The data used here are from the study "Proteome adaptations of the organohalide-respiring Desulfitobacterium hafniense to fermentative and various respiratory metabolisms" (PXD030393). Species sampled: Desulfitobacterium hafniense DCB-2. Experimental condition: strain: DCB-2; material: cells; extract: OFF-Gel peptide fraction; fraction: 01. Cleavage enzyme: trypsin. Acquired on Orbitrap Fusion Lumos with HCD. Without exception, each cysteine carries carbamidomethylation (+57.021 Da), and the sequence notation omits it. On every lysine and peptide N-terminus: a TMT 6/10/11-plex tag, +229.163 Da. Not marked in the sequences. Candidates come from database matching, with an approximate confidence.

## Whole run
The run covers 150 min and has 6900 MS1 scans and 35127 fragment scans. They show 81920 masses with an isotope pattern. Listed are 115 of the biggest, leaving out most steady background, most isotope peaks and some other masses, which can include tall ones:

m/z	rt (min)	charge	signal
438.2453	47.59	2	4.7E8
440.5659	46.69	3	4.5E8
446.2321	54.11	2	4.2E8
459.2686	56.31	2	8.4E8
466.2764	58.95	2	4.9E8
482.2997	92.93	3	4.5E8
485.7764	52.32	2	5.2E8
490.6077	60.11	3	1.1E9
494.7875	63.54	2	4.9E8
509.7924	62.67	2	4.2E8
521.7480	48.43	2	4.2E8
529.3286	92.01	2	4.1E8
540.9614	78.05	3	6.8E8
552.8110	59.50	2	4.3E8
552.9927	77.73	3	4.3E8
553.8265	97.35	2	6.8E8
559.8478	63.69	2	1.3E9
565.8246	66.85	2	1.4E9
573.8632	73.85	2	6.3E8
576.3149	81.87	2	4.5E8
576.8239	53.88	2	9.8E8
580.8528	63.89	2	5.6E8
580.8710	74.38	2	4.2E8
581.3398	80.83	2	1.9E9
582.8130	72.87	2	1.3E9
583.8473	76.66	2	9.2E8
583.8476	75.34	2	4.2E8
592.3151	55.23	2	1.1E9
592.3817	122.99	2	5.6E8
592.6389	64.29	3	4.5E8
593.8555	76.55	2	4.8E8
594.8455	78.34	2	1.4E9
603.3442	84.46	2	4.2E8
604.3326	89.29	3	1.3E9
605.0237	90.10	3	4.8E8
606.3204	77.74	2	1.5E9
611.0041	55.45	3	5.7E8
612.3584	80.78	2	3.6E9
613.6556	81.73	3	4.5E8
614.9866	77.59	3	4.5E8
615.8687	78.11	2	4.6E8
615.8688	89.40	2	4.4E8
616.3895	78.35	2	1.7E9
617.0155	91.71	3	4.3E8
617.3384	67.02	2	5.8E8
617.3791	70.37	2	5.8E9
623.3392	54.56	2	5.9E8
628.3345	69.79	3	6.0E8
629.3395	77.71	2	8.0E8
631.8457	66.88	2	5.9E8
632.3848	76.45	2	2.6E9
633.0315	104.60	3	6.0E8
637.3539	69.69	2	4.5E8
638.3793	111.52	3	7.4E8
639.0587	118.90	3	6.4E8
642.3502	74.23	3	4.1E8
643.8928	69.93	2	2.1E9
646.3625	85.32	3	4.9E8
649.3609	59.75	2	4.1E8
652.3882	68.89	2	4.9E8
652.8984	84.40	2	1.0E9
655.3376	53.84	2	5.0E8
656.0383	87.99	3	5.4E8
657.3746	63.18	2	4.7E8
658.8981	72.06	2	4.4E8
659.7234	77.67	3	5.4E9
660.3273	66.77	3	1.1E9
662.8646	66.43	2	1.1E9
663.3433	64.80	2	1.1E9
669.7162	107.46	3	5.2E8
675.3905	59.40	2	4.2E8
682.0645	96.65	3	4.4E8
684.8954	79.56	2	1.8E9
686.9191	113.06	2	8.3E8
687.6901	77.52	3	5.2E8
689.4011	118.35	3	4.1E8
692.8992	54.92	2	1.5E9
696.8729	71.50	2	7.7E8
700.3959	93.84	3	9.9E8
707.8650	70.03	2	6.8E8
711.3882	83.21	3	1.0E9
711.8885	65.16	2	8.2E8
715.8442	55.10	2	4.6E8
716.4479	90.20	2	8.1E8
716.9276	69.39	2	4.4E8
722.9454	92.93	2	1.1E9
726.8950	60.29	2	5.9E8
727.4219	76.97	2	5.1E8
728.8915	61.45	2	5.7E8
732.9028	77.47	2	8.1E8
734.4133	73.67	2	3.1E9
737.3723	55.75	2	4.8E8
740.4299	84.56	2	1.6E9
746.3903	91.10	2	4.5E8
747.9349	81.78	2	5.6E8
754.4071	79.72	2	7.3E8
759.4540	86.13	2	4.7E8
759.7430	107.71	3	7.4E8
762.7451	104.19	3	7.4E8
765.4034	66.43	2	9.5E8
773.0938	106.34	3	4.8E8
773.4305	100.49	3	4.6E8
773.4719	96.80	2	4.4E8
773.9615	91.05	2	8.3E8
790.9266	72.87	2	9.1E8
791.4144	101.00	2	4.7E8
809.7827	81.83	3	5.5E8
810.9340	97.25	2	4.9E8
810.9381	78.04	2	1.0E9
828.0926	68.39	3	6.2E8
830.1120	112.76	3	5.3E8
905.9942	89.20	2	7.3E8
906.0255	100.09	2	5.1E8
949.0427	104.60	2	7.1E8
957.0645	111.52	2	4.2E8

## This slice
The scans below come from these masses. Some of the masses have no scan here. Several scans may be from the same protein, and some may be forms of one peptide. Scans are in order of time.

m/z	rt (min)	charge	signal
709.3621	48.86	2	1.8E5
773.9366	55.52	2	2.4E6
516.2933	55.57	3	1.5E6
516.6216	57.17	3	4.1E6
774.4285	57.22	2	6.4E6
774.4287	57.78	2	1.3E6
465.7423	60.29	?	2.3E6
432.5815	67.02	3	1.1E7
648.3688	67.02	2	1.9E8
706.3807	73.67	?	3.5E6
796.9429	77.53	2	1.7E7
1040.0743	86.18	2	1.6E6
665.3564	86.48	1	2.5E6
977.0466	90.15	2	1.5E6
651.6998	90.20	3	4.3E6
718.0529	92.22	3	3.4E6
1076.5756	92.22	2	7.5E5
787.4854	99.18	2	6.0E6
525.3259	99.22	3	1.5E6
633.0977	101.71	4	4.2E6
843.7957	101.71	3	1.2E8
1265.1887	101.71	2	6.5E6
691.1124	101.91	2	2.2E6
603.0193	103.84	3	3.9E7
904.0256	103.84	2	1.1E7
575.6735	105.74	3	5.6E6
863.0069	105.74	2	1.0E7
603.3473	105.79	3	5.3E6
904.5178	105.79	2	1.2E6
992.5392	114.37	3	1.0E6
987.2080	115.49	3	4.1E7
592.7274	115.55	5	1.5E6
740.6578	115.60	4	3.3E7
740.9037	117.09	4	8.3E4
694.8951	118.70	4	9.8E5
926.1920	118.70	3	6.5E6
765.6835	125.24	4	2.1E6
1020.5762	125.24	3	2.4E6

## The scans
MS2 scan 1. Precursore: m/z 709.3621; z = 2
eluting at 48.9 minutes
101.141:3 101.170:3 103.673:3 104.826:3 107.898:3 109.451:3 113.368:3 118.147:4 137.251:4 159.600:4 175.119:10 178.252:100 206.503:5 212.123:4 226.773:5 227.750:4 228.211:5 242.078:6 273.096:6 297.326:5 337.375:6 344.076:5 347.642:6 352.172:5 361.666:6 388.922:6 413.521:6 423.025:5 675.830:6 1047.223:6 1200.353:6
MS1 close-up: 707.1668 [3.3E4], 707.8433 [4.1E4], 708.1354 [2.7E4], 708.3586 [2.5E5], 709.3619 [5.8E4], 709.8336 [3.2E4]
Sequence: none found

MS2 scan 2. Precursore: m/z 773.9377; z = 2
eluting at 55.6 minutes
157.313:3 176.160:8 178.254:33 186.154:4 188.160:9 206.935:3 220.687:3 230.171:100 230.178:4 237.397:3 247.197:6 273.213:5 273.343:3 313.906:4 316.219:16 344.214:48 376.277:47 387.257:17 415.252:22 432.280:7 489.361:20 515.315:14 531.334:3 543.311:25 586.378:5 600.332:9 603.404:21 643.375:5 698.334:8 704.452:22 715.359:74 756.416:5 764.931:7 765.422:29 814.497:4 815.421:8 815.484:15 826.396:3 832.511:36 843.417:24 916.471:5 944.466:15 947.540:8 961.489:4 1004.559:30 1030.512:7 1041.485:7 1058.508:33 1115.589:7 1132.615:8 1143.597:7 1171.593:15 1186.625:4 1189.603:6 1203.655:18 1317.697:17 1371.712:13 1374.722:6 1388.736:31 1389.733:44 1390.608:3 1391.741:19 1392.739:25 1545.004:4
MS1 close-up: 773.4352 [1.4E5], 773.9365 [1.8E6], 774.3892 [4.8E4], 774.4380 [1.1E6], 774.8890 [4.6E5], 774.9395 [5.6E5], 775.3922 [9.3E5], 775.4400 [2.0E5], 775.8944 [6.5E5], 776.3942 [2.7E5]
Sequence: NAQGDQTNLK (almost certain, 99%)
From: ABC transporter substrate-binding protein (Dhaf_4553, B8FWQ6)
Labelled peaks: 230.171 [whole tag], 715.359 [b5], 344.214 [b1], 376.277 [y1], 832.511 [y5], 1058.508 [b8], 1004.559 [y7], 765.422 [precursor-NH3^2+], 543.311 [b3], 843.417 [b6], 704.452 [y4], 415.252 [b2], 603.404 [y3], 489.361 [y2], 1203.655 [y9], 387.257 [a2], 316.219 [a1], 1171.593 [b9], 944.466 [b7], 815.484 [y5-NH3], 515.315 [a3], 600.332 [b4], 815.421 [a6], 698.334 [b5-NH3], 947.540 [y6], 1132.615 [y8], 764.931 [precursor-H2O^2+], 1115.589 [y8-NH3], 1143.597 [a9], 1030.512 [a8], 1041.485 [b8-NH3], 586.378 [y3-NH3], 916.471 [a7], 1186.625 [y9-NH3], 814.497 [y5-H2O], 826.396 [b6-NH3]

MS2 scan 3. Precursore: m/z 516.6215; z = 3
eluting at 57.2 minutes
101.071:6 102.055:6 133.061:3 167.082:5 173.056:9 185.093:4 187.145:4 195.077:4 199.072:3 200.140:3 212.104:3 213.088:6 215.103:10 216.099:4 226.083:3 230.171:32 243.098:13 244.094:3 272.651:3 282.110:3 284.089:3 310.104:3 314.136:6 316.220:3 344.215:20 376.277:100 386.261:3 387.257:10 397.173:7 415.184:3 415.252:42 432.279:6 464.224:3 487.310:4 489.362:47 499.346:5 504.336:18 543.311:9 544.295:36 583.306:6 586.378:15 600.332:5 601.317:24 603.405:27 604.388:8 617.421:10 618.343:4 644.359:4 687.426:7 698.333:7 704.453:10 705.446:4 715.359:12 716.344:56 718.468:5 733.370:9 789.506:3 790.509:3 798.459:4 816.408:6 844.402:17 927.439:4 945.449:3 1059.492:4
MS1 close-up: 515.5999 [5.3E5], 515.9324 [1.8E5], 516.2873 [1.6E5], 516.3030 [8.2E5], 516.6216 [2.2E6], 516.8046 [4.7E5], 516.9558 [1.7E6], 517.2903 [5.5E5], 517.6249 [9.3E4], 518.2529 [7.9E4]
Relative to scan 2, the neutral mass is about 0.98 Da heavier. The peaks in common include scan 2's b1, b2, y1, y2, y3 and y4. Shifted by that mass: scan 2's b3 to 544.295, b4 to 601.317, b5 to 716.344, b6 to 844.402, b7 to 945.449.
Sequence: NAQ(+0.98)GDQTNLK (almost certain, 98%)
From: ABC transporter substrate-binding protein (Dhaf_4553, B8FWQ6)
Labelled peaks: 376.277 [y1], 716.344 [b5], 489.362 [y2], 415.252 [b2], 544.295 [b3], 230.171 [whole tag], 603.405 [y3], 601.317 [b4], 344.215 [b1], 844.402 [b6], 586.378 [y3-NH3], 704.453 [y4], 387.257 [a2], 173.056 [int GD], 698.333 [b5-H2O], 687.426 [y4-NH3], 101.071 [immonium Q], 583.306 [b4-H2O], 816.408 [a6], 927.439 [b7-H2O], 1059.492 [b8], 216.099 [int TN], 316.220 [a1], 244.094 [int DQ], 945.449 [b7]

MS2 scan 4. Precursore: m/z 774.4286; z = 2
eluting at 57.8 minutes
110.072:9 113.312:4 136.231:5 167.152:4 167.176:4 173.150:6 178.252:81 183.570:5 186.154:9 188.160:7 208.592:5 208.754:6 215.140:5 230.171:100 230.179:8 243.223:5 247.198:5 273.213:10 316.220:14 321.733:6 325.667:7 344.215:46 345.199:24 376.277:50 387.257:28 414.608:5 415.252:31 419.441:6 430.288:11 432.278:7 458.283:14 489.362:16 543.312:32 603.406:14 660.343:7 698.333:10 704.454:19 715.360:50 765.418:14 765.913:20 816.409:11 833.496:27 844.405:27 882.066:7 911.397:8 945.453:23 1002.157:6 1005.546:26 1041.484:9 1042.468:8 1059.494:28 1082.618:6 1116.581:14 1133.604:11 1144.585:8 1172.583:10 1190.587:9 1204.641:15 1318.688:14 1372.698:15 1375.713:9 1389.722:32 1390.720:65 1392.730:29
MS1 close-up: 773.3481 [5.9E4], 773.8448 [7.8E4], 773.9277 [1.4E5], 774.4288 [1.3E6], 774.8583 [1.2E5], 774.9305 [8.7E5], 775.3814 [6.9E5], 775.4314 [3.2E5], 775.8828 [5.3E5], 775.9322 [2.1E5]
Same neutral mass as scan 3, in a different charge state. A modification may sit on another residue here, which would move the fragments between the two sites. The peaks in common include scan 3's b2, b6, b7, b8, y1, y2, y3 and y4.
Sequence: NAQGDQ(+0.98)TNLK (almost certain, 99%)
From: ABC transporter substrate-binding protein (Dhaf_4553, B8FWQ6)
Labelled peaks: 230.171 [whole tag], 715.360 [b5], 376.277 [y1], 344.215 [b1], 543.312 [b3], 415.252 [b2], 1059.494 [b8], 387.257 [a2], 844.405 [b6], 833.496 [y5], 1005.546 [y7], 945.453 [b7], 765.913 [precursor-NH3^2+], 704.454 [y4], 489.362 [y2], 1204.641 [y9], 765.418 [precursor-H2O^2+], 603.406 [y3], 316.220 [a1], 1116.581 [y8-NH3], 816.409 [a6], 1133.604 [y8], 1172.583 [b9], 698.333 [b5-NH3], 1041.484 [b8-H2O], 1144.585 [a9], 1042.468 [b8-NH3]

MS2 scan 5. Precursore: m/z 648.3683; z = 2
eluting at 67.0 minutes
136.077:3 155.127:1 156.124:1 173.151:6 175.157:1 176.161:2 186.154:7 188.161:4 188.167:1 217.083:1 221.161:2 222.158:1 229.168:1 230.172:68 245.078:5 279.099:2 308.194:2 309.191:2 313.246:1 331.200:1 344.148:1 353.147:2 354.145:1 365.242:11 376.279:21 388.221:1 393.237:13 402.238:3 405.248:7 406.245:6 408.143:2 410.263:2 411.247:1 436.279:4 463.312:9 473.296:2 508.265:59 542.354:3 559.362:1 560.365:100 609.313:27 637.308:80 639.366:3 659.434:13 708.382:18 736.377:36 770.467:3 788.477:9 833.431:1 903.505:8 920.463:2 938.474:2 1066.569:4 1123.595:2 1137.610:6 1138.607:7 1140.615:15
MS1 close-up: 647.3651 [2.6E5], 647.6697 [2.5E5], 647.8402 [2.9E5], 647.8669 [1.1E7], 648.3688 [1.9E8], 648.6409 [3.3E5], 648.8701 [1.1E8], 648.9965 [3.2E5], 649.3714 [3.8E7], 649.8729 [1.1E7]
Sequence: YDEVPSK (almost certain, 99%)
From: Elongation factor G (Dhaf_2972, B8FYS2)
Labelled peaks: 560.365 [y3], 637.308 [b3], 230.172 [whole tag], 508.265 [b2], 736.377 [b4], 609.313 [a3], 376.279 [y1], 708.382 [a4], 659.434 [y4], 393.237 [b1], 365.242 [a1], 788.477 [y5], 463.312 [y2], 903.505 [y6], 245.078 [int DE], 136.077 [immonium Y], 542.354 [y3-H2O], 639.366 [precursor-H2O^2+], 770.467 [y5-H2O], 920.463 [b6], 833.431 [b5], 344.148 [int DEV], 217.083 [int DE-CO]

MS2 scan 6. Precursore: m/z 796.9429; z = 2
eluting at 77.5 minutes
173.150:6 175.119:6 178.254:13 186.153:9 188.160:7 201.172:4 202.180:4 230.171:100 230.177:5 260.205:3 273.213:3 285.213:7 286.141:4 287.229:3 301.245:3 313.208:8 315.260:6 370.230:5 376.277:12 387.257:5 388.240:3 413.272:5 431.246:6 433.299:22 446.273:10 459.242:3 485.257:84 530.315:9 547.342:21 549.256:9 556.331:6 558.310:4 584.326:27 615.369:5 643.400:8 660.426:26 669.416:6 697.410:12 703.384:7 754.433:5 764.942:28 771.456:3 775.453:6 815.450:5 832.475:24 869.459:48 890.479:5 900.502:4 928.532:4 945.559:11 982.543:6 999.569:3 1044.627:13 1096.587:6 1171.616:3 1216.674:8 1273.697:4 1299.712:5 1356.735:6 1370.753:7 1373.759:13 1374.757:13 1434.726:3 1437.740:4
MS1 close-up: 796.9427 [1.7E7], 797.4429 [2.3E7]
Sequence: M(+15.99)GDVIGDINGK (almost certain, 99%)
From: Elongation factor G (Dhaf_2972, B8FYS2)
Labelled peaks: 230.171 [whole tag], 485.257 [b3-CH4SO], 869.459 [b7-CH4SO], 764.942 [precursor-CH4SO^2+], 584.326 [b4-CH4SO], 660.426 [y4], 832.475 [y6], 433.299 [y2], 547.342 [y3], 1044.627 [y8], 376.277 [y1], 697.410 [b5-CH4SO], 945.559 [y7], 549.256 [b3], 530.315 [y3-NH3], 643.400 [y4-NH3], 1216.674 [y10], 1096.587 [b9-CH4SO], 775.453 [y5], 982.543 [b8-CH4SO], 754.433 [b6-CH4SO], 370.230 [b2-CH4SO], 815.450 [y6-NH3], 286.141 [int IGD], 928.532 [y7-NH3]

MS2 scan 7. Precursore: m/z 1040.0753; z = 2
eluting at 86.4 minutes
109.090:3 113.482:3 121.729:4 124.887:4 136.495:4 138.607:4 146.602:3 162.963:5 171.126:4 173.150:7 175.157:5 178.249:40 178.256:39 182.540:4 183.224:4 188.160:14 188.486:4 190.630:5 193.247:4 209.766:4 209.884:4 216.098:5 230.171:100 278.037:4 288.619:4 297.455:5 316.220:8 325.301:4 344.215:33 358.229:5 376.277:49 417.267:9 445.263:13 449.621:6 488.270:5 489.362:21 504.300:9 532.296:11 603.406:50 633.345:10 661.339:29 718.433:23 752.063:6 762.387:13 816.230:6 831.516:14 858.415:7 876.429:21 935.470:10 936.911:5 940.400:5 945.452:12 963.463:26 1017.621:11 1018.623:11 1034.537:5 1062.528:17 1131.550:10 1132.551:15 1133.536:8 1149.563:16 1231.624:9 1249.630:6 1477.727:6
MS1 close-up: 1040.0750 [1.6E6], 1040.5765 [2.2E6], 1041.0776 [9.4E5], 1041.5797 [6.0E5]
Sequence: NTSETNSVSVIDNLK (almost certain, 99%)
From: ABC transporter substrate-binding protein (Dhaf_4553, B8FWQ6)
Labelled peaks: 230.171 [whole tag], 603.406 [y3], 376.277 [y1], 344.215 [b1], 661.339 [b4], 963.463 [b7], 718.433 [y4], 876.429 [b6], 489.362 [y2], 1062.528 [b8], 1149.563 [b9], 831.516 [y5], 445.263 [b2], 762.387 [b5], 945.452 [b7-H2O], 1018.623 [y7 13C], 1017.621 [y7], 532.296 [b3], 633.345 [a4], 935.470 [a7], 1131.550 [b9-H2O], 417.267 [a2], 504.300 [a3], 316.220 [a1], 858.415 [b6-H2O], 1034.537 [a8], 216.098 [int TN]

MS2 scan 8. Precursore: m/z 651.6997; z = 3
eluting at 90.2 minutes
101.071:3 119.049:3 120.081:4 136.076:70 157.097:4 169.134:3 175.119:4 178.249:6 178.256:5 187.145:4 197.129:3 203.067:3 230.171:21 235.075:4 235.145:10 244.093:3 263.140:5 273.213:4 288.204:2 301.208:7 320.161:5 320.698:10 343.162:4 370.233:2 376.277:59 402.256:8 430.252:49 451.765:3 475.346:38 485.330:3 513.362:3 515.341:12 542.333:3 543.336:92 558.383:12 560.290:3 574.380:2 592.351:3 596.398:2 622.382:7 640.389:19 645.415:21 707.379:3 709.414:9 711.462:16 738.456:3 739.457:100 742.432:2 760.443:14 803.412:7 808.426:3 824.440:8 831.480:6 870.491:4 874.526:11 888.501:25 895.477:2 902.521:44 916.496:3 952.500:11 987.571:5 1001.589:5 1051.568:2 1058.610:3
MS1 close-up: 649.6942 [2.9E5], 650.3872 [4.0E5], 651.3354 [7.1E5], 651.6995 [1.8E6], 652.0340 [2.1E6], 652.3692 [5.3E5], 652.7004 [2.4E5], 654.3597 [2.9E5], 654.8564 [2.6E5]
Sequence: AQ(+0.98)IPVYVGADSM(+15.99)VK (almost certain, 99%)
From: ABC transporter substrate-binding protein (Dhaf_4553, B8FWQ6)
Labelled peaks: 739.457 [b5], 543.336 [b3], 136.076 [immonium Y], 376.277 [y1], 430.252 [b2], 902.521 [b6], 475.346 [y2], 888.501 [y7-CH4SO], 645.415 [y4-CH4SO], 230.171 [whole tag], 640.389 [b4], 711.462 [a5], 760.443 [y5-CH4SO], 515.341 [a3], 558.383 [y3-CH4SO], 874.526 [a6], 952.500 [y7], 235.145 [int VY-CO], 709.414 [y4], 402.256 [a2], 824.440 [y5], 301.208 [b1], 622.382 [y3], 831.480 [y6-CH4SO], 320.161 [int YVG], 1001.589 [b7], 263.140 [int VY], 987.571 [y8-CH4SO], 157.097 [int VG], 273.213 [a1], 343.162 [int VGAD], 235.075 [int SM(+15.99)], 244.093 [int GAD], 169.134 [int PV-CO], 203.067 [int DS], 197.129 [int PV], 1058.610 [b8], 1051.568 [y8], 895.477 [y6]

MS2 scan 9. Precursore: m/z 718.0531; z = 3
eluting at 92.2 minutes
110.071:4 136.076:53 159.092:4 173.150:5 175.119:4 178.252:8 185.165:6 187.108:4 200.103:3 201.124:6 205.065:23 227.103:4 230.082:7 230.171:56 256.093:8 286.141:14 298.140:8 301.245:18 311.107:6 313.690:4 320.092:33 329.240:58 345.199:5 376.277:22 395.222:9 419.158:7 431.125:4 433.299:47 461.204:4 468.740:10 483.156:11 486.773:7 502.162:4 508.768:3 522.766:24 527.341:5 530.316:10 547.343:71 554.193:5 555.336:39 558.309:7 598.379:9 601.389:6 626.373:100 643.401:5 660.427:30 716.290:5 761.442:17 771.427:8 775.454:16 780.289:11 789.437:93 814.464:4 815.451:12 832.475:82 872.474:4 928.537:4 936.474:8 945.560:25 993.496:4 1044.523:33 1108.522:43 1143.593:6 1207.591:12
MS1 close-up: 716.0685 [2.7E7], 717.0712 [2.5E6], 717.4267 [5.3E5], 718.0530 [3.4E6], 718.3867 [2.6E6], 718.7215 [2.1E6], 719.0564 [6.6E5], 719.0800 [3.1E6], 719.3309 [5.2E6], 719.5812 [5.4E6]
Against scan 6, the neutral mass is about 559.27 Da heavier. Shared peaks include scan 6's y1, y2, y3, y4, y5, y6 and y7. Shifted by that mass: that scan's b3 to 1108.522 (b8 here).
Sequence: VPEAYM(+15.99)GDVIGDINGK (almost certain, 99%)
From: Elongation factor G (Dhaf_2972, B8FYS2)
Labelled peaks: 626.373 [b4], 789.437 [b5], 832.475 [y6], 547.343 [y3], 329.240 [b1], 230.171 [whole tag], 136.076 [immonium Y], 433.299 [y2], 1108.522 [b8], 555.336 [b3], 1044.523 [b8-CH4SO], 320.092 [int M(+15.99)GD], 660.427 [y4], 945.560 [y7], 205.065 [int M(+15.99)G], 376.277 [y1], 301.245 [a1], 761.442 [a5], 775.454 [y5], 286.141 [int IGD], 815.451 [y6-NH3], 1207.591 [b9], 483.156 [int YM(+15.99)GD], 530.316 [y3-NH3], 598.379 [a4], 936.474 [b6], 298.140 [int PEA], 771.427 [b5-H2O], 419.158 [int M(+15.99)GDV], 1143.593 [b9-CH4SO], 311.107 [int YM(+15.99)], 643.401 [y4-NH3], 527.341 [a3], 928.537 [y7-NH3], 814.464 [y6-H2O], 227.103 [int PE], 872.474 [b6-CH4SO], 461.204 [int PEAY], 993.496 [b7]

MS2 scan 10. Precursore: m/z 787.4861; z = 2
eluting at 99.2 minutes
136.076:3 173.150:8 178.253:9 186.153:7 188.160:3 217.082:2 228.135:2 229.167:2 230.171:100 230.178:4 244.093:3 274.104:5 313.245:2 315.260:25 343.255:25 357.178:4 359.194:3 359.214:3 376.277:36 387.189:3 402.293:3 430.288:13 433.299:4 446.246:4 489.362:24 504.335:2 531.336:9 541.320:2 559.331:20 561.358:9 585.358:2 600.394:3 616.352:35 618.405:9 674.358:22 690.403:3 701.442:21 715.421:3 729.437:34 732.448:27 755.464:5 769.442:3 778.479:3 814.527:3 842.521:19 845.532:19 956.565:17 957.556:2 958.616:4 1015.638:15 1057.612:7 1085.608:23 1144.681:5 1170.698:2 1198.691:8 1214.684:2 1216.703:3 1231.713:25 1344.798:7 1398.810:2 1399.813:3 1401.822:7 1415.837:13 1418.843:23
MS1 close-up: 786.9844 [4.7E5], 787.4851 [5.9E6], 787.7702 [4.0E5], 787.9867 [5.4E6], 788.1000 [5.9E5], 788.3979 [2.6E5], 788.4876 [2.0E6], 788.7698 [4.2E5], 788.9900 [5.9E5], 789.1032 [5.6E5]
Sequence: ISEGIINELK (almost certain, 99%)
From: Elongation factor G (Dhaf_2972, B8FYS2)
Labelled peaks: 230.171 [whole tag], 376.277 [y1], 616.352 [b4], 729.437 [b5], 732.448 [y4], 343.255 [b1], 1231.713 [y9], 315.260 [a1], 489.362 [y2], 1085.608 [b8], 701.442 [a5], 559.331 [b3], 842.521 [b6], 845.532 [y5], 956.565 [b7], 1015.638 [y7], 430.288 [b2], 531.336 [a3], 618.405 [y3], 1198.691 [b9], 1057.612 [a8], 1144.681 [y8], 274.104 [int SEG], 958.616 [y6], 357.178 [int INE], 778.479 [precursor-H2O^2+], 600.394 [y3-H2O], 387.189 [int SEGI], 715.421 [y4-NH3], 402.293 [a2], 244.093 [int NE], 814.527 [a6], 541.320 [b3-H2O], 217.082 [int SE], 1170.698 [a9], 1214.684 [y9-NH3], 228.135 [int IN]

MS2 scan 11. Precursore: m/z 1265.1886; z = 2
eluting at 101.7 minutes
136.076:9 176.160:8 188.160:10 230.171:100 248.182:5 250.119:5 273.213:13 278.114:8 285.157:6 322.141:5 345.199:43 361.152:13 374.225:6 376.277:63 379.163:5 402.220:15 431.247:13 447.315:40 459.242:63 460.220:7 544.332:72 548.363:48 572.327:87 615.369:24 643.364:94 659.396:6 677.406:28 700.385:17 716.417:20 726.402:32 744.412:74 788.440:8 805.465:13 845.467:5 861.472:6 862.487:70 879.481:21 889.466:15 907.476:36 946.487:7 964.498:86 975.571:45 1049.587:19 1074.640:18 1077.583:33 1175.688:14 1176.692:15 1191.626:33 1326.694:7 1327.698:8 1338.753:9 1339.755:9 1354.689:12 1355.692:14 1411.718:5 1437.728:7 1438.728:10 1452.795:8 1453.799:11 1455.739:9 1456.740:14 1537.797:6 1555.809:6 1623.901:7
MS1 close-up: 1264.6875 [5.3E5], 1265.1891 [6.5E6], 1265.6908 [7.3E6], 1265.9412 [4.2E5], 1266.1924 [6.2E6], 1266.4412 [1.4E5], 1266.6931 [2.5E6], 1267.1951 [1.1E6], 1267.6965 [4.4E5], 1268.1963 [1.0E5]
Sequence: DGGLATYGINYTVLGQETAK (almost certain, 99%)
From: ABC transporter substrate-binding protein (Dhaf_4553, B8FWQ6)
Labelled peaks: 230.171 [whole tag], 643.364 [b5], 572.327 [b4], 964.498 [b8], 744.412 [b6], 544.332 [a4], 862.487 [y6], 459.242 [b3], 376.277 [y1], 548.363 [y3], 975.571 [y7], 345.199 [b1], 447.315 [y2], 907.476 [b7], 1077.583 [b9], 1191.626 [b10], 726.402 [b6-H2O], 677.406 [y4], 615.369 [a5], 879.481 [a7], 716.417 [a6], 1049.587 [a9], 1074.640 [y8], 889.466 [b7-H2O], 402.220 [b2], 1176.692 [y9 13C], 1456.740 [b12 13C], 1175.688 [y9], 1355.692 [b11 13C], 805.465 [y5], 431.247 [a3], 361.152 [int NYT-H2O], 1354.689 [b11], 1453.799 [y11 13C], 1438.728 [b12-H2O 13C], 1339.755 [y10 13C], 1455.739 [b12], 136.076 [immonium Y], 1338.753 [y10], 1327.698 [a11 13C], 1452.795 [y11], 788.440 [y5-NH3], 278.114 [int NY], 1437.728 [b12-H2O], 946.487 [b8-H2O], 1326.694 [a11], 659.396 [y4-H2O], 285.157 [int GIN], 374.225 [a2], 379.163 [int NYT], 250.119 [int NY-CO], 322.141 [int TYG], 845.467 [y6-NH3]

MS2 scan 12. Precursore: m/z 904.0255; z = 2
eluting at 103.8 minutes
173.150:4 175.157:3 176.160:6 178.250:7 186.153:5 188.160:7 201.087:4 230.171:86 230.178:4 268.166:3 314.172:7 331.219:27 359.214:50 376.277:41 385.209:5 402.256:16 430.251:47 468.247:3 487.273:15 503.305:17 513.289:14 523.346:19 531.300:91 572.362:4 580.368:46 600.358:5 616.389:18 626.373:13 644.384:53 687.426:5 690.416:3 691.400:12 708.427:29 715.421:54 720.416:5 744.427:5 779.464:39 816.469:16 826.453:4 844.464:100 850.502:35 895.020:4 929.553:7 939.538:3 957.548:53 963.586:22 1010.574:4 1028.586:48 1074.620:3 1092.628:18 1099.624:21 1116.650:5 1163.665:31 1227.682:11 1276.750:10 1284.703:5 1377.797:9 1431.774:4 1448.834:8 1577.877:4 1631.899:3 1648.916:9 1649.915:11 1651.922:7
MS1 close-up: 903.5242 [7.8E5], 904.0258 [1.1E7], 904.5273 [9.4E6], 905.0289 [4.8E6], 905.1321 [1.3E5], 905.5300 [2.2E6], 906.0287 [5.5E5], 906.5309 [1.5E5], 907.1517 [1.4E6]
Sequence: EATIAELAAQGFK (almost certain, 99%)
From: ABC transporter substrate-binding protein (Dhaf_4553, B8FWQ6)
Labelled peaks: 844.464 [b6], 531.300 [b3], 230.171 [whole tag], 715.421 [b5], 957.548 [b7], 644.384 [b4], 359.214 [b1], 1028.586 [b8], 430.251 [b2], 580.368 [y3], 376.277 [y1], 779.464 [y5], 850.502 [y6], 1163.665 [y9], 708.427 [y4], 331.219 [a1], 963.586 [y7], 1099.624 [b9], 523.346 [y2], 1092.628 [y8], 616.389 [a4], 503.305 [a3], 816.469 [a6], 402.256 [a2], 513.289 [b3-H2O], 626.373 [b4-H2O], 691.400 [y4-NH3], 1227.682 [b10], 1276.750 [y10], 1377.797 [y11], 1448.834 [y12], 314.172 [int IAE], 929.553 [a7], 687.426 [a5], 385.209 [int AELA], 1284.703 [b11], 895.020 [precursor-H2O^2+], 826.453 [b6-H2O], 201.087 [int AE], 1431.774 [b12], 1010.574 [b8-H2O], 1074.620 [y8-H2O], 939.538 [b7-H2O], 690.416 [y4-H2O]

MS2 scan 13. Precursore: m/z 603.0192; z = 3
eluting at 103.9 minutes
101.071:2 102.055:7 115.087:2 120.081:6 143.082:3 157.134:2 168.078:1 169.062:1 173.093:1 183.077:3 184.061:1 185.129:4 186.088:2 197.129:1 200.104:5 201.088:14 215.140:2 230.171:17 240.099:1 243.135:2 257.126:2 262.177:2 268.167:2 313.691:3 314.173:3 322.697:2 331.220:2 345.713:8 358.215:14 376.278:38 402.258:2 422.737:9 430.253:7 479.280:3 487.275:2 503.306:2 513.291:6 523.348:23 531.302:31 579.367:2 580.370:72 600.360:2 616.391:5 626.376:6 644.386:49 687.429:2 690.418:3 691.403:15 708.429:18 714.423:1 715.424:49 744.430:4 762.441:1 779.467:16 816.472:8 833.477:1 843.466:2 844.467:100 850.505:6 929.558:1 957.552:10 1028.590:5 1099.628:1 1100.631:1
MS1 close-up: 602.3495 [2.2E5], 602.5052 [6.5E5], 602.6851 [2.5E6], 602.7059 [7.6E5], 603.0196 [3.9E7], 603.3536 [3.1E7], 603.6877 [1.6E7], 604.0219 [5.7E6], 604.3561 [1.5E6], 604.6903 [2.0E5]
Same neutral mass as scan 12, at another charge and at about the same time. The peaks in common include that scan's b8, b9, y1, y2, y3, y4, y5 and y6.
Sequence: EATIAELAAQGFK (almost certain, 99%)
From: ABC transporter substrate-binding protein (Dhaf_4553, B8FWQ6)
Labelled peaks: 844.467 [b6], 580.370 [y3], 715.424 [b5], 644.386 [b4], 376.278 [y1], 531.302 [b3], 523.348 [y2], 708.429 [y4], 230.171 [whole tag], 779.467 [y5], 691.403 [y4-NH3], 201.088 [int AE], 957.552 [b7], 816.472 [a6], 430.253 [b2], 102.055 [immonium E], 513.291 [b3-H2O], 850.505 [y6], 626.376 [b4-H2O], 120.081 [immonium F], 616.391 [a4], 200.104 [int AQ], 1028.590 [b8], 185.129 [int IA], 690.418 [y4-H2O], 143.082 [int AA], 183.077 [int AE-H2O], 314.173 [int IAE], 503.306 [a3], 101.071 [immonium Q], 257.126 [int AQG], 215.140 [int TI], 157.134 [int IA-CO], 687.429 [a5], 262.177 [y2^2+], 115.087 [int AA-CO], 186.088 [int QG], 243.135 [int EL], 402.258 [a2], 331.220 [a1], 1100.631 [b9 13C], 1099.628 [b9], 833.477 [y6-NH3], 929.558 [a7], 762.441 [y5-NH3], 173.093 [int AT], 197.129 [int TI-H2O]

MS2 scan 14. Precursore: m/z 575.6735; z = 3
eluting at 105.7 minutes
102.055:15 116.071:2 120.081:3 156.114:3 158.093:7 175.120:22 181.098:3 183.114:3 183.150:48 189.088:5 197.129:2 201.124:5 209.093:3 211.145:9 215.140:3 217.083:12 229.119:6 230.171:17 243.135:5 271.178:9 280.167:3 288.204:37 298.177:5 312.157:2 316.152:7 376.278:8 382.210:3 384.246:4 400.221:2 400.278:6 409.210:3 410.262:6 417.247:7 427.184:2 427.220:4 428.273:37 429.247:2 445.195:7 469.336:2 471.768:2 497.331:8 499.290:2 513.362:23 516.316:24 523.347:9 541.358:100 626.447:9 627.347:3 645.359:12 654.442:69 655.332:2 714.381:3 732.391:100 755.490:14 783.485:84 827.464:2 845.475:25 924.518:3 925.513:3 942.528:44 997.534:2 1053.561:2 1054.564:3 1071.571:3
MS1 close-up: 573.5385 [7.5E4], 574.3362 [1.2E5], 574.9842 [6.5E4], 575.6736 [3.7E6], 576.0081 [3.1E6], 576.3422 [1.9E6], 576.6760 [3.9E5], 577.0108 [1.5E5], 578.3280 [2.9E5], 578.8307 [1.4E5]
Sequence: PTLLEPISEVEIR (almost certain, 99%)
From: Elongation factor G (Dhaf_2972, B8FYS2)
Labelled peaks: 541.358 [b3], 732.391 [y6], 783.485 [b5], 654.442 [b4], 183.150 [int PI-CO], 942.528 [y8], 428.273 [b2], 288.204 [y2], 845.475 [y7], 516.316 [y4], 513.362 [a3], 175.120 [y1], 230.171 [whole tag], 102.055 [immonium E], 755.490 [a5], 645.359 [y5], 217.083 [int SE], 626.447 [a4], 523.347 [b3-H2O], 271.178 [y2-NH3], 211.145 [int PI], 445.195 [int SEVE], 316.152 [int SEV], 158.093 [y1-NH3], 417.247 [y3], 229.119 [int EV], 400.278 [a2], 410.262 [b2-H2O], 243.135 [int LE], 201.124 [int IS], 298.177 [int PIS], 189.088 [int SE-CO], 427.220 [int EPIS], 714.381 [y6-H2O], 183.114 [int IS-H2O], 1071.571 [y9], 925.513 [y8-H2O 13C], 215.140 [int TL], 280.167 [int PIS-H2O], 1054.564 [y9-H2O 13C], 924.518 [y8-H2O], 627.347 [y5-H2O], 1053.561 [y9-H2O], 197.129 [int TL-H2O], 400.221 [y3-NH3], 471.768 [y8^2+], 655.332 [int PISEVE], 499.290 [y4-NH3], 827.464 [y7-H2O]

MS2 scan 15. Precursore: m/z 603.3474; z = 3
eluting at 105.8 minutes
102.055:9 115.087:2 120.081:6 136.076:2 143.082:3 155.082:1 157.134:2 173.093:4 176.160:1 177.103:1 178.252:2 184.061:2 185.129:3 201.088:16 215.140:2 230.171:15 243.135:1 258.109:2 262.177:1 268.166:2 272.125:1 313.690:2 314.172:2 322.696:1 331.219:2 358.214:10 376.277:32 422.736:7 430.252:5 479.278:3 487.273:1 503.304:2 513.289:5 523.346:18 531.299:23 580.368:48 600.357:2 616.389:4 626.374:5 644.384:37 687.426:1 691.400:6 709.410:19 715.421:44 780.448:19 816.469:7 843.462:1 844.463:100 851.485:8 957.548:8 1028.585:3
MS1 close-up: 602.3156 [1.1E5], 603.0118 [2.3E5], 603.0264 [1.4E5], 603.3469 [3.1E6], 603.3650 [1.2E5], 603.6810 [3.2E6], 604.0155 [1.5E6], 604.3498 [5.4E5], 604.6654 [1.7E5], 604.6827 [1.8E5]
Against scan 12, this peptide measures about 0.98 Da heavier. The peaks in common include scan 12's b4, b5, b6, b7, b8, y1, y2 and y3. Shifted by that mass: scan 12's y4 to 709.410, y5 to 780.448, y6 to 851.485.
Sequence: EATIAELAAQ(+0.98)GFK (almost certain, 99%)
From: ABC transporter substrate-binding protein (Dhaf_4553, B8FWQ6)
Labelled peaks: 844.463 [b6], 580.368 [y3], 715.421 [b5], 644.384 [b4], 376.277 [y1], 531.299 [b3], 709.410 [y4], 780.448 [y5], 523.346 [y2], 201.088 [int AE], 230.171 [whole tag], 102.055 [immonium E], 957.548 [b7], 851.485 [y6], 816.469 [a6], 120.081 [immonium F], 691.400 [y4-H2O], 430.252 [b2], 513.289 [b3-H2O], 626.374 [b4-H2O], 173.093 [int AT], 616.389 [a4], 185.129 [int IA], 143.082 [int AA], 1028.585 [b8], 115.087 [int AA-CO], 157.134 [int IA-CO], 314.172 [int IAE], 503.304 [a3], 258.109 [int AQ(+0.98)G], 215.140 [int TI], 331.219 [a1], 687.426 [a5], 243.135 [int EL], 155.082 [int AT-H2O], 262.177 [y2^2+], 272.125 [int AAQ(+0.98)]

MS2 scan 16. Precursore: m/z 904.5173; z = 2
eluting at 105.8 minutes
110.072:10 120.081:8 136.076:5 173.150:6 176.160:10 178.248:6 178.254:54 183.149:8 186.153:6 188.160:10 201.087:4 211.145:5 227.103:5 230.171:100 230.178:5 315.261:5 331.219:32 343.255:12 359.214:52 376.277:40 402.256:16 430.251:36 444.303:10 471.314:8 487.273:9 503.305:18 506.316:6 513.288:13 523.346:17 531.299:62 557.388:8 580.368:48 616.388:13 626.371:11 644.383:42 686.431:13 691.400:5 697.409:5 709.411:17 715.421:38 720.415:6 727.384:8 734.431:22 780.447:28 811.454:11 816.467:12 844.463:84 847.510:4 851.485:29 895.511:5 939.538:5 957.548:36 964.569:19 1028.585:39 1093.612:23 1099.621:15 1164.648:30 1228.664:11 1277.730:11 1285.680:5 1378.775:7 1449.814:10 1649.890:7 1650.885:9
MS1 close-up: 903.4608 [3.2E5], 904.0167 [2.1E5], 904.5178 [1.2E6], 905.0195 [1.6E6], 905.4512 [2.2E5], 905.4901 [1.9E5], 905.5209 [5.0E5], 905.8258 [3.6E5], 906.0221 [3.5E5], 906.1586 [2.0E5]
The same neutral mass as scan 15, at another charge and at about the same time. The peaks in common include that scan's b7, b8, y1, y2, y3, y4, y5 and y6.
Sequence: EATIAELAAQ(+0.98)GFK (almost certain, 99%)
From: ABC transporter substrate-binding protein (Dhaf_4553, B8FWQ6)
Labelled peaks: 230.171 [whole tag], 844.463 [b6], 531.299 [b3], 359.214 [b1], 580.368 [y3], 644.383 [b4], 376.277 [y1], 1028.585 [b8], 715.421 [b5], 430.251 [b2], 957.548 [b7], 331.219 [a1], 1164.648 [y9], 851.485 [y6], 780.447 [y5], 1093.612 [y8], 964.569 [y7], 503.305 [a3], 523.346 [y2], 709.411 [y4], 402.256 [a2], 1099.621 [b9], 513.288 [b3-H2O], 616.388 [a4], 816.467 [a6], 1277.730 [y10], 626.371 [b4-H2O], 1228.664 [b10], 1449.814 [y12], 120.081 [immonium F], 1378.775 [y11], 506.316 [y2-NH3], 895.511 [precursor-H2O^2+], 939.538 [b7-H2O], 691.400 [y4-H2O], 1285.680 [b11], 697.409 [b5-H2O], 201.087 [int AE]

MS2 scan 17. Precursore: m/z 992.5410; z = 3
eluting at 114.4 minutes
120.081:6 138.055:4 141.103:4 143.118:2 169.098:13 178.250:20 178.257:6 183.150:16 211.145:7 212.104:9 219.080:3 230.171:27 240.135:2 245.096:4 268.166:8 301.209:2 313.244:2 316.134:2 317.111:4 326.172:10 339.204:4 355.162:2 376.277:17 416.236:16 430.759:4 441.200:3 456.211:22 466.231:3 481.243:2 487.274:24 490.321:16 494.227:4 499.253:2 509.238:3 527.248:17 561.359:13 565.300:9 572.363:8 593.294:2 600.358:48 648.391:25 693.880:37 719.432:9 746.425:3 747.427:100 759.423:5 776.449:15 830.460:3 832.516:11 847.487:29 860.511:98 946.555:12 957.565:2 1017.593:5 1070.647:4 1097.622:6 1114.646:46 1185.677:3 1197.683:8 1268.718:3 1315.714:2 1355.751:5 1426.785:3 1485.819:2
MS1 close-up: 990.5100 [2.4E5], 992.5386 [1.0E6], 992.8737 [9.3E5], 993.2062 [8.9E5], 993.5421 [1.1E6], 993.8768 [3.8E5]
Sequence: unidentified

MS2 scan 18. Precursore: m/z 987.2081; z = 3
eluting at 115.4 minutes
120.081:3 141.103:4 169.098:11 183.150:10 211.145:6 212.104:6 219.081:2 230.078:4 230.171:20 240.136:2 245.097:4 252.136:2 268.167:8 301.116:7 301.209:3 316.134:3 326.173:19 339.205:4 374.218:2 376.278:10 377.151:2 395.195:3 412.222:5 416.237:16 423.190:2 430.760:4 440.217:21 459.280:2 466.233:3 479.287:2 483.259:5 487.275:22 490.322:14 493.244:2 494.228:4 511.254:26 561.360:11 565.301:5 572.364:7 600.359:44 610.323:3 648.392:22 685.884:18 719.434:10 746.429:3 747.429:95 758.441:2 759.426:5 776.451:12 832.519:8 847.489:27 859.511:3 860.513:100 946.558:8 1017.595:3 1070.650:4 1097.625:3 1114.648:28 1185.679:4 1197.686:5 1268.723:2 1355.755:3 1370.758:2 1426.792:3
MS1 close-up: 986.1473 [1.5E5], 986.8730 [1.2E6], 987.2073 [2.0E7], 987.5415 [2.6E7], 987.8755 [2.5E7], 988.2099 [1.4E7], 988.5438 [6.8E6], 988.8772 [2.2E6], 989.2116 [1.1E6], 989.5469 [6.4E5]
Sequence: ADAIFIPIDNAVASAM(+15.99)PAVAQSANK (almost certain, 99%)
From: ABC transporter substrate-binding protein (Dhaf_4553, B8FWQ6)
Labelled peaks: 860.513 [b6], 747.429 [b5], 600.359 [b4], 1114.648 [y9], 847.489 [y6], 511.254 [int PIDNA], 648.392 [y4], 487.275 [b3], 440.217 [int PIDN], 230.171 [whole tag], 326.173 [int PID], 416.237 [b2], 490.322 [y2], 776.451 [y5], 561.360 [y3], 169.098 [int PA], 376.278 [y1], 183.150 [int IP-CO], 719.434 [a5], 832.519 [a6], 946.558 [y7], 268.167 [int PAV], 572.364 [a4], 301.116 [int DNA], 211.145 [int IP], 1197.686 [y10-CH4SO], 759.426 [y5-NH3], 230.078 [int DN], 1070.650 [b8], 339.205 [int PAVA], 1185.679 [b9], 141.103 [int PA-CO], 245.097 [int M(+15.99)P], 1017.595 [y8], 120.081 [immonium F], 1355.755 [y12-CH4SO], 1097.625 [y9-NH3], 316.134 [int AM(+15.99)P], 301.209 [b1], 610.323 [int PIDNAV], 1426.792 [y13-CH4SO], 459.280 [a3], 377.151 [int ASAM(+15.99)], 1370.758 [b11], 1268.723 [y11-CH4SO], 758.441 [y5-H2O], 219.081 [int AM(+15.99)]

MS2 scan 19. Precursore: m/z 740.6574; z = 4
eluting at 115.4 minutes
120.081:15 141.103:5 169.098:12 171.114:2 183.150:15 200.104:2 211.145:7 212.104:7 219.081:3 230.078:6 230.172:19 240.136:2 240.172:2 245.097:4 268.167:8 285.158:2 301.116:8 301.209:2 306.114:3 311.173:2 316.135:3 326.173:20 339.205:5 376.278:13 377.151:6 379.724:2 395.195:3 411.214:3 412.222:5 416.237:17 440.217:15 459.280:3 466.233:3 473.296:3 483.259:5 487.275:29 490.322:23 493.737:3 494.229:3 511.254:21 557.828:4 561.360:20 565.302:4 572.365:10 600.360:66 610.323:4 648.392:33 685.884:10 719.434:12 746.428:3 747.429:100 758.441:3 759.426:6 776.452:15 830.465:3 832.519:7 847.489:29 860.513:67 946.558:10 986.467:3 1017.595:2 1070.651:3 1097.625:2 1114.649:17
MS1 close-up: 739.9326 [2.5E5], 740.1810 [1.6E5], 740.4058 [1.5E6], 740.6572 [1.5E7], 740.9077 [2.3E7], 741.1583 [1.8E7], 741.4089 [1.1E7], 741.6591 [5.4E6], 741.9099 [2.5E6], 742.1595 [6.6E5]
The same neutral mass as scan 18, in a different charge state and at about the same time. Shared peaks include that scan's y2, y3, y4, y5, y6, y7, y8 and y9.
Sequence: ADAIFIPIDNAVASAM(+15.99)PAVAQSANK (almost certain, 99%)
From: ABC transporter substrate-binding protein (Dhaf_4553, B8FWQ6)
Labelled peaks: 747.429 [b5], 860.513 [b6], 600.360 [b4], 648.392 [y4], 847.489 [y6], 487.275 [b3], 490.322 [y2], 511.254 [int PIDNA], 326.173 [int PID], 561.360 [y3], 230.172 [whole tag], 1114.649 [y9], 416.237 [b2], 776.452 [y5], 120.081 [immonium F], 183.150 [int IP-CO], 440.217 [int PIDN], 376.278 [y1], 719.434 [a5], 169.098 [int PA], 946.558 [y7], 572.365 [a4], 268.167 [int PAV], 301.116 [int DNA], 832.519 [a6], 211.145 [int IP], 759.426 [y5-NH3], 230.078 [int DN], 377.151 [int ASAM(+15.99)], 141.103 [int PA-CO], 339.205 [int PAVA], 245.097 [int M(+15.99)P], 610.323 [int PIDNAV], 557.828 [y9^2+], 316.135 [int AM(+15.99)P], 459.280 [a3], 830.465 [y6-NH3], 306.114 [int SAM(+15.99)], 473.296 [y2-NH3], 219.081 [int AM(+15.99)], 758.441 [y5-H2O], 1070.651 [b8], 285.158 [int NAV], 1097.625 [y9-NH3], 171.114 [int AV], 1017.595 [y8], 301.209 [b1], 200.104 [int AQ], 379.724 [y5-H2O^2+]

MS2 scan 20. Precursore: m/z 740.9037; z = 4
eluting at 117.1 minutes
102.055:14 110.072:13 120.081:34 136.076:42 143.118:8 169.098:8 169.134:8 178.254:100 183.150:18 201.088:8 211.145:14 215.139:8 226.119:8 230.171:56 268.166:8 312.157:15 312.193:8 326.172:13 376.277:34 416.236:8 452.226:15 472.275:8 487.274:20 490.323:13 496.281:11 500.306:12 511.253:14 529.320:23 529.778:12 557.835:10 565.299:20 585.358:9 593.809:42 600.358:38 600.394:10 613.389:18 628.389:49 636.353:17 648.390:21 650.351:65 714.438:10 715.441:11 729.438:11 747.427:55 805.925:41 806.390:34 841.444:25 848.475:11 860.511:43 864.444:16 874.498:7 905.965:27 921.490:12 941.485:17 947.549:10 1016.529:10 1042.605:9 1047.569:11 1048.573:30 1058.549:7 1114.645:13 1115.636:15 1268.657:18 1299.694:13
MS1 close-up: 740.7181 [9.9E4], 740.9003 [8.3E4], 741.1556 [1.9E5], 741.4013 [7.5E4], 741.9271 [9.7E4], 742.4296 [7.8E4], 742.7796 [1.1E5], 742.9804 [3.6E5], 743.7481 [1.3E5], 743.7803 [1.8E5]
Compared with scan 18, this peptide measures about 0.98 Da heavier. The peaks in common include that scan's b2, b3, b4, b5, b6, y1, y2 and y4. Shifted by that mass: that scan's y6 to 848.475, y7 to 947.549, y9 to 1115.636.
Sequence: ADAIFIPIDNAVASAM(+15.99)PAVAQ(+0.98)SANK (more likely than not, 75%) / ADAIFIP(+15.99)IDNAVASAMPAVAQ(+0.98)SANK (less likely, 15%)
Localization is not certain.
From: ABC transporter substrate-binding protein (Dhaf_4553, B8FWQ6)
Labelled peaks, taking the likeliest candidate: 230.171 [whole tag], 747.427 [b5], 860.511 [b6], 600.358 [b4], 120.081 [immonium F], 376.277 [y1], 648.390 [y4], 487.274 [b3], 1115.636 [y9], 511.253 [int PIDNA], 490.323 [y2], 326.172 [int PID], 848.475 [y6], 947.549 [y7], 268.166 [int PAV], 416.236 [b2]

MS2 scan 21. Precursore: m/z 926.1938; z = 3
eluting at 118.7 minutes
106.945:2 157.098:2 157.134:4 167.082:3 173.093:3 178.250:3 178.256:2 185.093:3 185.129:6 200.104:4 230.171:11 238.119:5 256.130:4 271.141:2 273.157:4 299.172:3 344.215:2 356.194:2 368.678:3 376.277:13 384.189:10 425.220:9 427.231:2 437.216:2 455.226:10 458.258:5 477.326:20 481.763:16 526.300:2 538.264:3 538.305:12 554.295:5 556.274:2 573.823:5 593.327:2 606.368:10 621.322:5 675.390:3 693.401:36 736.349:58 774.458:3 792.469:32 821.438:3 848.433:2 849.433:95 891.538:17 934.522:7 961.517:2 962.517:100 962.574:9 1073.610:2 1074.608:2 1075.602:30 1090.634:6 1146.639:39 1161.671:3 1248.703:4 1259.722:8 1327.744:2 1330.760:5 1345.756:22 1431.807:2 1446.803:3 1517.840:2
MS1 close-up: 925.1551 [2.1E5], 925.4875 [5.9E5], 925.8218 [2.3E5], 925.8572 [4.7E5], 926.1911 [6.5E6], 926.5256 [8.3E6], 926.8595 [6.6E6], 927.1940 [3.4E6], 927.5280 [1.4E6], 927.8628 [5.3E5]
Sequence: NNYDLIIAIATPSAQAVVSETK (almost certain, 99%)
From: ABC transporter substrate-binding protein (Dhaf_4553, B8FWQ6)
Labelled peaks: 962.517 [b6], 849.433 [b5], 736.349 [b4], 1146.639 [b8], 693.401 [y4], 792.469 [y5], 1075.602 [b7], 1345.756 [y11], 477.326 [y2], 891.538 [y6], 376.277 [y1], 230.171 [whole tag], 455.226 [int PSAQA], 606.368 [y3], 384.189 [int PSAQ], 962.574 [y7], 1259.722 [b9], 934.522 [a6], 1090.634 [y8], 185.129 [int IA], 554.295 [int PSAQAV], 1330.760 [b10], 621.322 [b3], 238.119 [int PSA-H2O], 458.258 [b2], 157.134 [int IA-CO], 256.130 [int PSA], 1248.703 [y10], 200.104 [int AQ], 1446.803 [y12], 1161.671 [y9], 185.093 [int PS], 821.438 [a5], 167.082 [int PS-H2O], 675.390 [y4-H2O], 774.458 [y5-H2O], 299.172 [int QAV], 173.093 [int AT], 344.215 [b1], 271.141 [int AQA], 1327.744 [y11-H2O], 1074.608 [y8-NH3 13C], 1431.807 [b11], 1073.610 [y8-NH3], 593.327 [a3], 157.098 [int PS-CO], 1517.840 [y13]

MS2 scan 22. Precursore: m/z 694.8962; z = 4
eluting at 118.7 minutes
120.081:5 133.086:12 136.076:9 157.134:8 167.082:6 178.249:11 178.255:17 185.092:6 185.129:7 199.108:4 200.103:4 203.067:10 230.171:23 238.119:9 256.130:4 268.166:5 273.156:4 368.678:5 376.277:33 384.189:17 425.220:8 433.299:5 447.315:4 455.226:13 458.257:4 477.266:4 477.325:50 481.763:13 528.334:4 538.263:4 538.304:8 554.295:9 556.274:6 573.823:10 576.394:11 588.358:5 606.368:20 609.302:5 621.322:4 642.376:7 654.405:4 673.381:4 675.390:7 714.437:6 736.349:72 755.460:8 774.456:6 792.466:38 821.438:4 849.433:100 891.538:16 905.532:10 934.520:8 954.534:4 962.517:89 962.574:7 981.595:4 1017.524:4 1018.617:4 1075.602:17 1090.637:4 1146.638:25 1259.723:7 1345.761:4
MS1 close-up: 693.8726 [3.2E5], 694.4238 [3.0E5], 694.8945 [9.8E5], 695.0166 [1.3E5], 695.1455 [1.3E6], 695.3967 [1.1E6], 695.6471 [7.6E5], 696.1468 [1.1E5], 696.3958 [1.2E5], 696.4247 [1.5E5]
Same neutral mass as scan 21, in a different charge state and at about the same time. Shared peaks include that scan's y1, y2, y3, y5, y6, y7, y8 and y11.
Sequence: NNYDLIIAIATPSAQAVVSETK (almost certain, 99%)
From: ABC transporter substrate-binding protein (Dhaf_4553, B8FWQ6)
Labelled peaks: 849.433 [b5], 962.517 [b6], 736.349 [b4], 477.325 [y2], 792.466 [y5], 376.277 [y1], 1146.638 [b8], 230.171 [whole tag], 606.368 [y3], 384.189 [int PSAQ], 1075.602 [b7], 891.538 [y6], 455.226 [int PSAQA], 136.076 [immonium Y], 238.119 [int PSA-H2O], 554.295 [int PSAQAV], 934.520 [a6], 157.134 [int IA-CO], 962.574 [y7], 1259.723 [b9], 675.390 [y4-H2O], 185.129 [int IA], 774.456 [y5-H2O], 167.082 [int PS-H2O], 185.092 [int PS], 588.358 [y3-H2O], 621.322 [b3], 1090.637 [y8], 458.257 [b2], 200.103 [int AQ], 1345.761 [y11], 256.130 [int PSA], 673.381 [y11^2+], 199.108 [int TP], 821.438 [a5]

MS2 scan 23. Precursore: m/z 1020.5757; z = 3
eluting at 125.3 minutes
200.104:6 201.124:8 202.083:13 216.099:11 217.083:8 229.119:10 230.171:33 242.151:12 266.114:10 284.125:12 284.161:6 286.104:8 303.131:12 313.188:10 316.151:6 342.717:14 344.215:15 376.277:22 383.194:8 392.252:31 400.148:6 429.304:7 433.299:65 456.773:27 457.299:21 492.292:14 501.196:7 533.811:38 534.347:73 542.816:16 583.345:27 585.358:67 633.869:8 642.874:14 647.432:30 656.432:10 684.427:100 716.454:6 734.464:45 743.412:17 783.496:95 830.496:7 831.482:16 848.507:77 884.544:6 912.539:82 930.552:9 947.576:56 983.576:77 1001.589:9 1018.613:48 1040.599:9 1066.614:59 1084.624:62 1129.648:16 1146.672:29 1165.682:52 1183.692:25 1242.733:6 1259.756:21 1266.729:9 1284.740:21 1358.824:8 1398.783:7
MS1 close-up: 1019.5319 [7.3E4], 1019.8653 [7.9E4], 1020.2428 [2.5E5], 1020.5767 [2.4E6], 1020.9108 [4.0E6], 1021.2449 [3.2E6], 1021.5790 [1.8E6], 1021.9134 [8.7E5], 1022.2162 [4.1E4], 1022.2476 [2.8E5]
Sequence: NIQVVEATVTNSSEVLQAVNSLTGK (almost certain, 99%)
From: ABC transporter substrate-binding protein (Dhaf_4553, B8FWQ6)
Labelled peaks: 684.427 [b4], 783.496 [b5], 912.539 [b6], 848.507 [y6], 983.576 [b7], 534.347 [y3], 585.358 [b3], 433.299 [y2], 1084.624 [b8], 1066.614 [b8-H2O], 947.576 [y7], 1165.682 [b9-H2O], 1018.613 [y8], 734.464 [y5], 230.171 [whole tag], 647.432 [y4], 1146.672 [y9], 1183.692 [b9], 376.277 [y1], 1259.756 [y10], 1284.740 [b10], 457.299 [b2], 1129.648 [y9-NH3], 344.215 [b1], 202.083 [int NS], 303.131 [int TNS], 242.151 [int IQ], 216.099 [int TN], 313.188 [int LQA], 229.119 [int VE], 656.432 [a4], 930.552 [y7-NH3], 1001.589 [y8-NH3], 1266.729 [b10-H2O], 201.124 [int TV], 217.083 [int SE], 1358.824 [y11], 830.496 [y6-H2O], 429.304 [a2], 1398.783 [b11], 716.454 [y5-H2O], 200.104 [int QA], 316.151 [int SEV], 884.544 [a6], 1242.733 [y10-NH3]

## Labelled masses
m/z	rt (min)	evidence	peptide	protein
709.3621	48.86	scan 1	unknown	-
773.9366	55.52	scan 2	NAQGDQTNLK	ABC transporter substrate-binding protein (B8FWQ6)
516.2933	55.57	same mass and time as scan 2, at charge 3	NAQGDQTNLK	ABC transporter substrate-binding protein (B8FWQ6)
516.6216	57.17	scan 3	NAQ(+0.98)GDQTNLK	ABC transporter substrate-binding protein (B8FWQ6)
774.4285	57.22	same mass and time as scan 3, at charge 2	NAQ(+0.98)GDQTNLK	ABC transporter substrate-binding protein (B8FWQ6)
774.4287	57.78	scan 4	NAQGDQ(+0.98)TNLK	ABC transporter substrate-binding protein (B8FWQ6)
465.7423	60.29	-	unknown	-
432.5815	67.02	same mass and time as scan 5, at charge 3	YDEVPSK	Elongation factor G (B8FYS2)
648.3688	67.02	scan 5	YDEVPSK	Elongation factor G (B8FYS2)
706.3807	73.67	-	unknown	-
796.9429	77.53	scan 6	M(+15.99)GDVIGDINGK	Elongation factor G (B8FYS2)
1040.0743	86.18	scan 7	NTSETNSVSVIDNLK	ABC transporter substrate-binding protein (B8FWQ6)
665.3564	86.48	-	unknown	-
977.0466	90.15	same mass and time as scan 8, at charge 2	AQ(+0.98)IPVYVGADSM(+15.99)VK	ABC transporter substrate-binding protein (B8FWQ6)
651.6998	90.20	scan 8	AQ(+0.98)IPVYVGADSM(+15.99)VK	ABC transporter substrate-binding protein (B8FWQ6)
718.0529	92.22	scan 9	VPEAYM(+15.99)GDVIGDINGK	Elongation factor G (B8FYS2)
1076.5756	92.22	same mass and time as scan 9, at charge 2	VPEAYM(+15.99)GDVIGDINGK	Elongation factor G (B8FYS2)
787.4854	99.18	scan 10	ISEGIINELK	Elongation factor G (B8FYS2)
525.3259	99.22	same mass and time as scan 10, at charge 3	ISEGIINELK	Elongation factor G (B8FYS2)
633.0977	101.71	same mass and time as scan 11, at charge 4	DGGLATYGINYTVLGQETAK	ABC transporter substrate-binding protein (B8FWQ6)
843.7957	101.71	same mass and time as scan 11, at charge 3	DGGLATYGINYTVLGQETAK	ABC transporter substrate-binding protein (B8FWQ6)
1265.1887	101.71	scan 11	DGGLATYGINYTVLGQETAK	ABC transporter substrate-binding protein (B8FWQ6)
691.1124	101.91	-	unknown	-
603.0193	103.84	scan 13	EATIAELAAQGFK	ABC transporter substrate-binding protein (B8FWQ6)
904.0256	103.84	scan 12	EATIAELAAQGFK	ABC transporter substrate-binding protein (B8FWQ6)
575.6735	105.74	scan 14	PTLLEPISEVEIR	Elongation factor G (B8FYS2)
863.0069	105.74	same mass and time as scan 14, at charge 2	PTLLEPISEVEIR	Elongation factor G (B8FYS2)
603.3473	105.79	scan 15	EATIAELAAQ(+0.98)GFK	ABC transporter substrate-binding protein (B8FWQ6)
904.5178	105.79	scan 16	EATIAELAAQ(+0.98)GFK	ABC transporter substrate-binding protein (B8FWQ6)
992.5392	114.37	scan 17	unknown	-
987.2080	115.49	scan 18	ADAIFIPIDNAVASAM(+15.99)PAVAQSANK	ABC transporter substrate-binding protein (B8FWQ6)
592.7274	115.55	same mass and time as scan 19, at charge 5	ADAIFIPIDNAVASAM(+15.99)PAVAQSANK	ABC transporter substrate-binding protein (B8FWQ6)
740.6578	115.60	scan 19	ADAIFIPIDNAVASAM(+15.99)PAVAQSANK	ABC transporter substrate-binding protein (B8FWQ6)
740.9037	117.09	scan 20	ADAIFIPIDNAVASAM(+15.99)PAVAQ(+0.98)SANK (site uncertain)	ABC transporter substrate-binding protein (B8FWQ6)
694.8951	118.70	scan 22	NNYDLIIAIATPSAQAVVSETK	ABC transporter substrate-binding protein (B8FWQ6)
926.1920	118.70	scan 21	NNYDLIIAIATPSAQAVVSETK	ABC transporter substrate-binding protein (B8FWQ6)
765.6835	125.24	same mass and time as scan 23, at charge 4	NIQVVEATVTNSSEVLQAVNSLTGK	ABC transporter substrate-binding protein (B8FWQ6)
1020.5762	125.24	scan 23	NIQVVEATVTNSSEVLQAVNSLTGK	ABC transporter substrate-binding protein (B8FWQ6)

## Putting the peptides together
- Scans 2, 3, 4, 7, 8, 11, 12, 13, 15, 16, 18, 19, 20, 21, 22 and 23: 8 peptides of ABC transporter substrate-binding protein (Dhaf_4553, B8FWQ6). These scans cover residues 52-64, 75-84, 93-114, 173-187 and 194-277 of its 329 residues.
- Scans 5, 6, 9, 10 and 14: 5 peptides of Elongation factor G (Dhaf_2972, B8FYS2). These scans cover residues 575-603 and 652-668 of its 673 residues.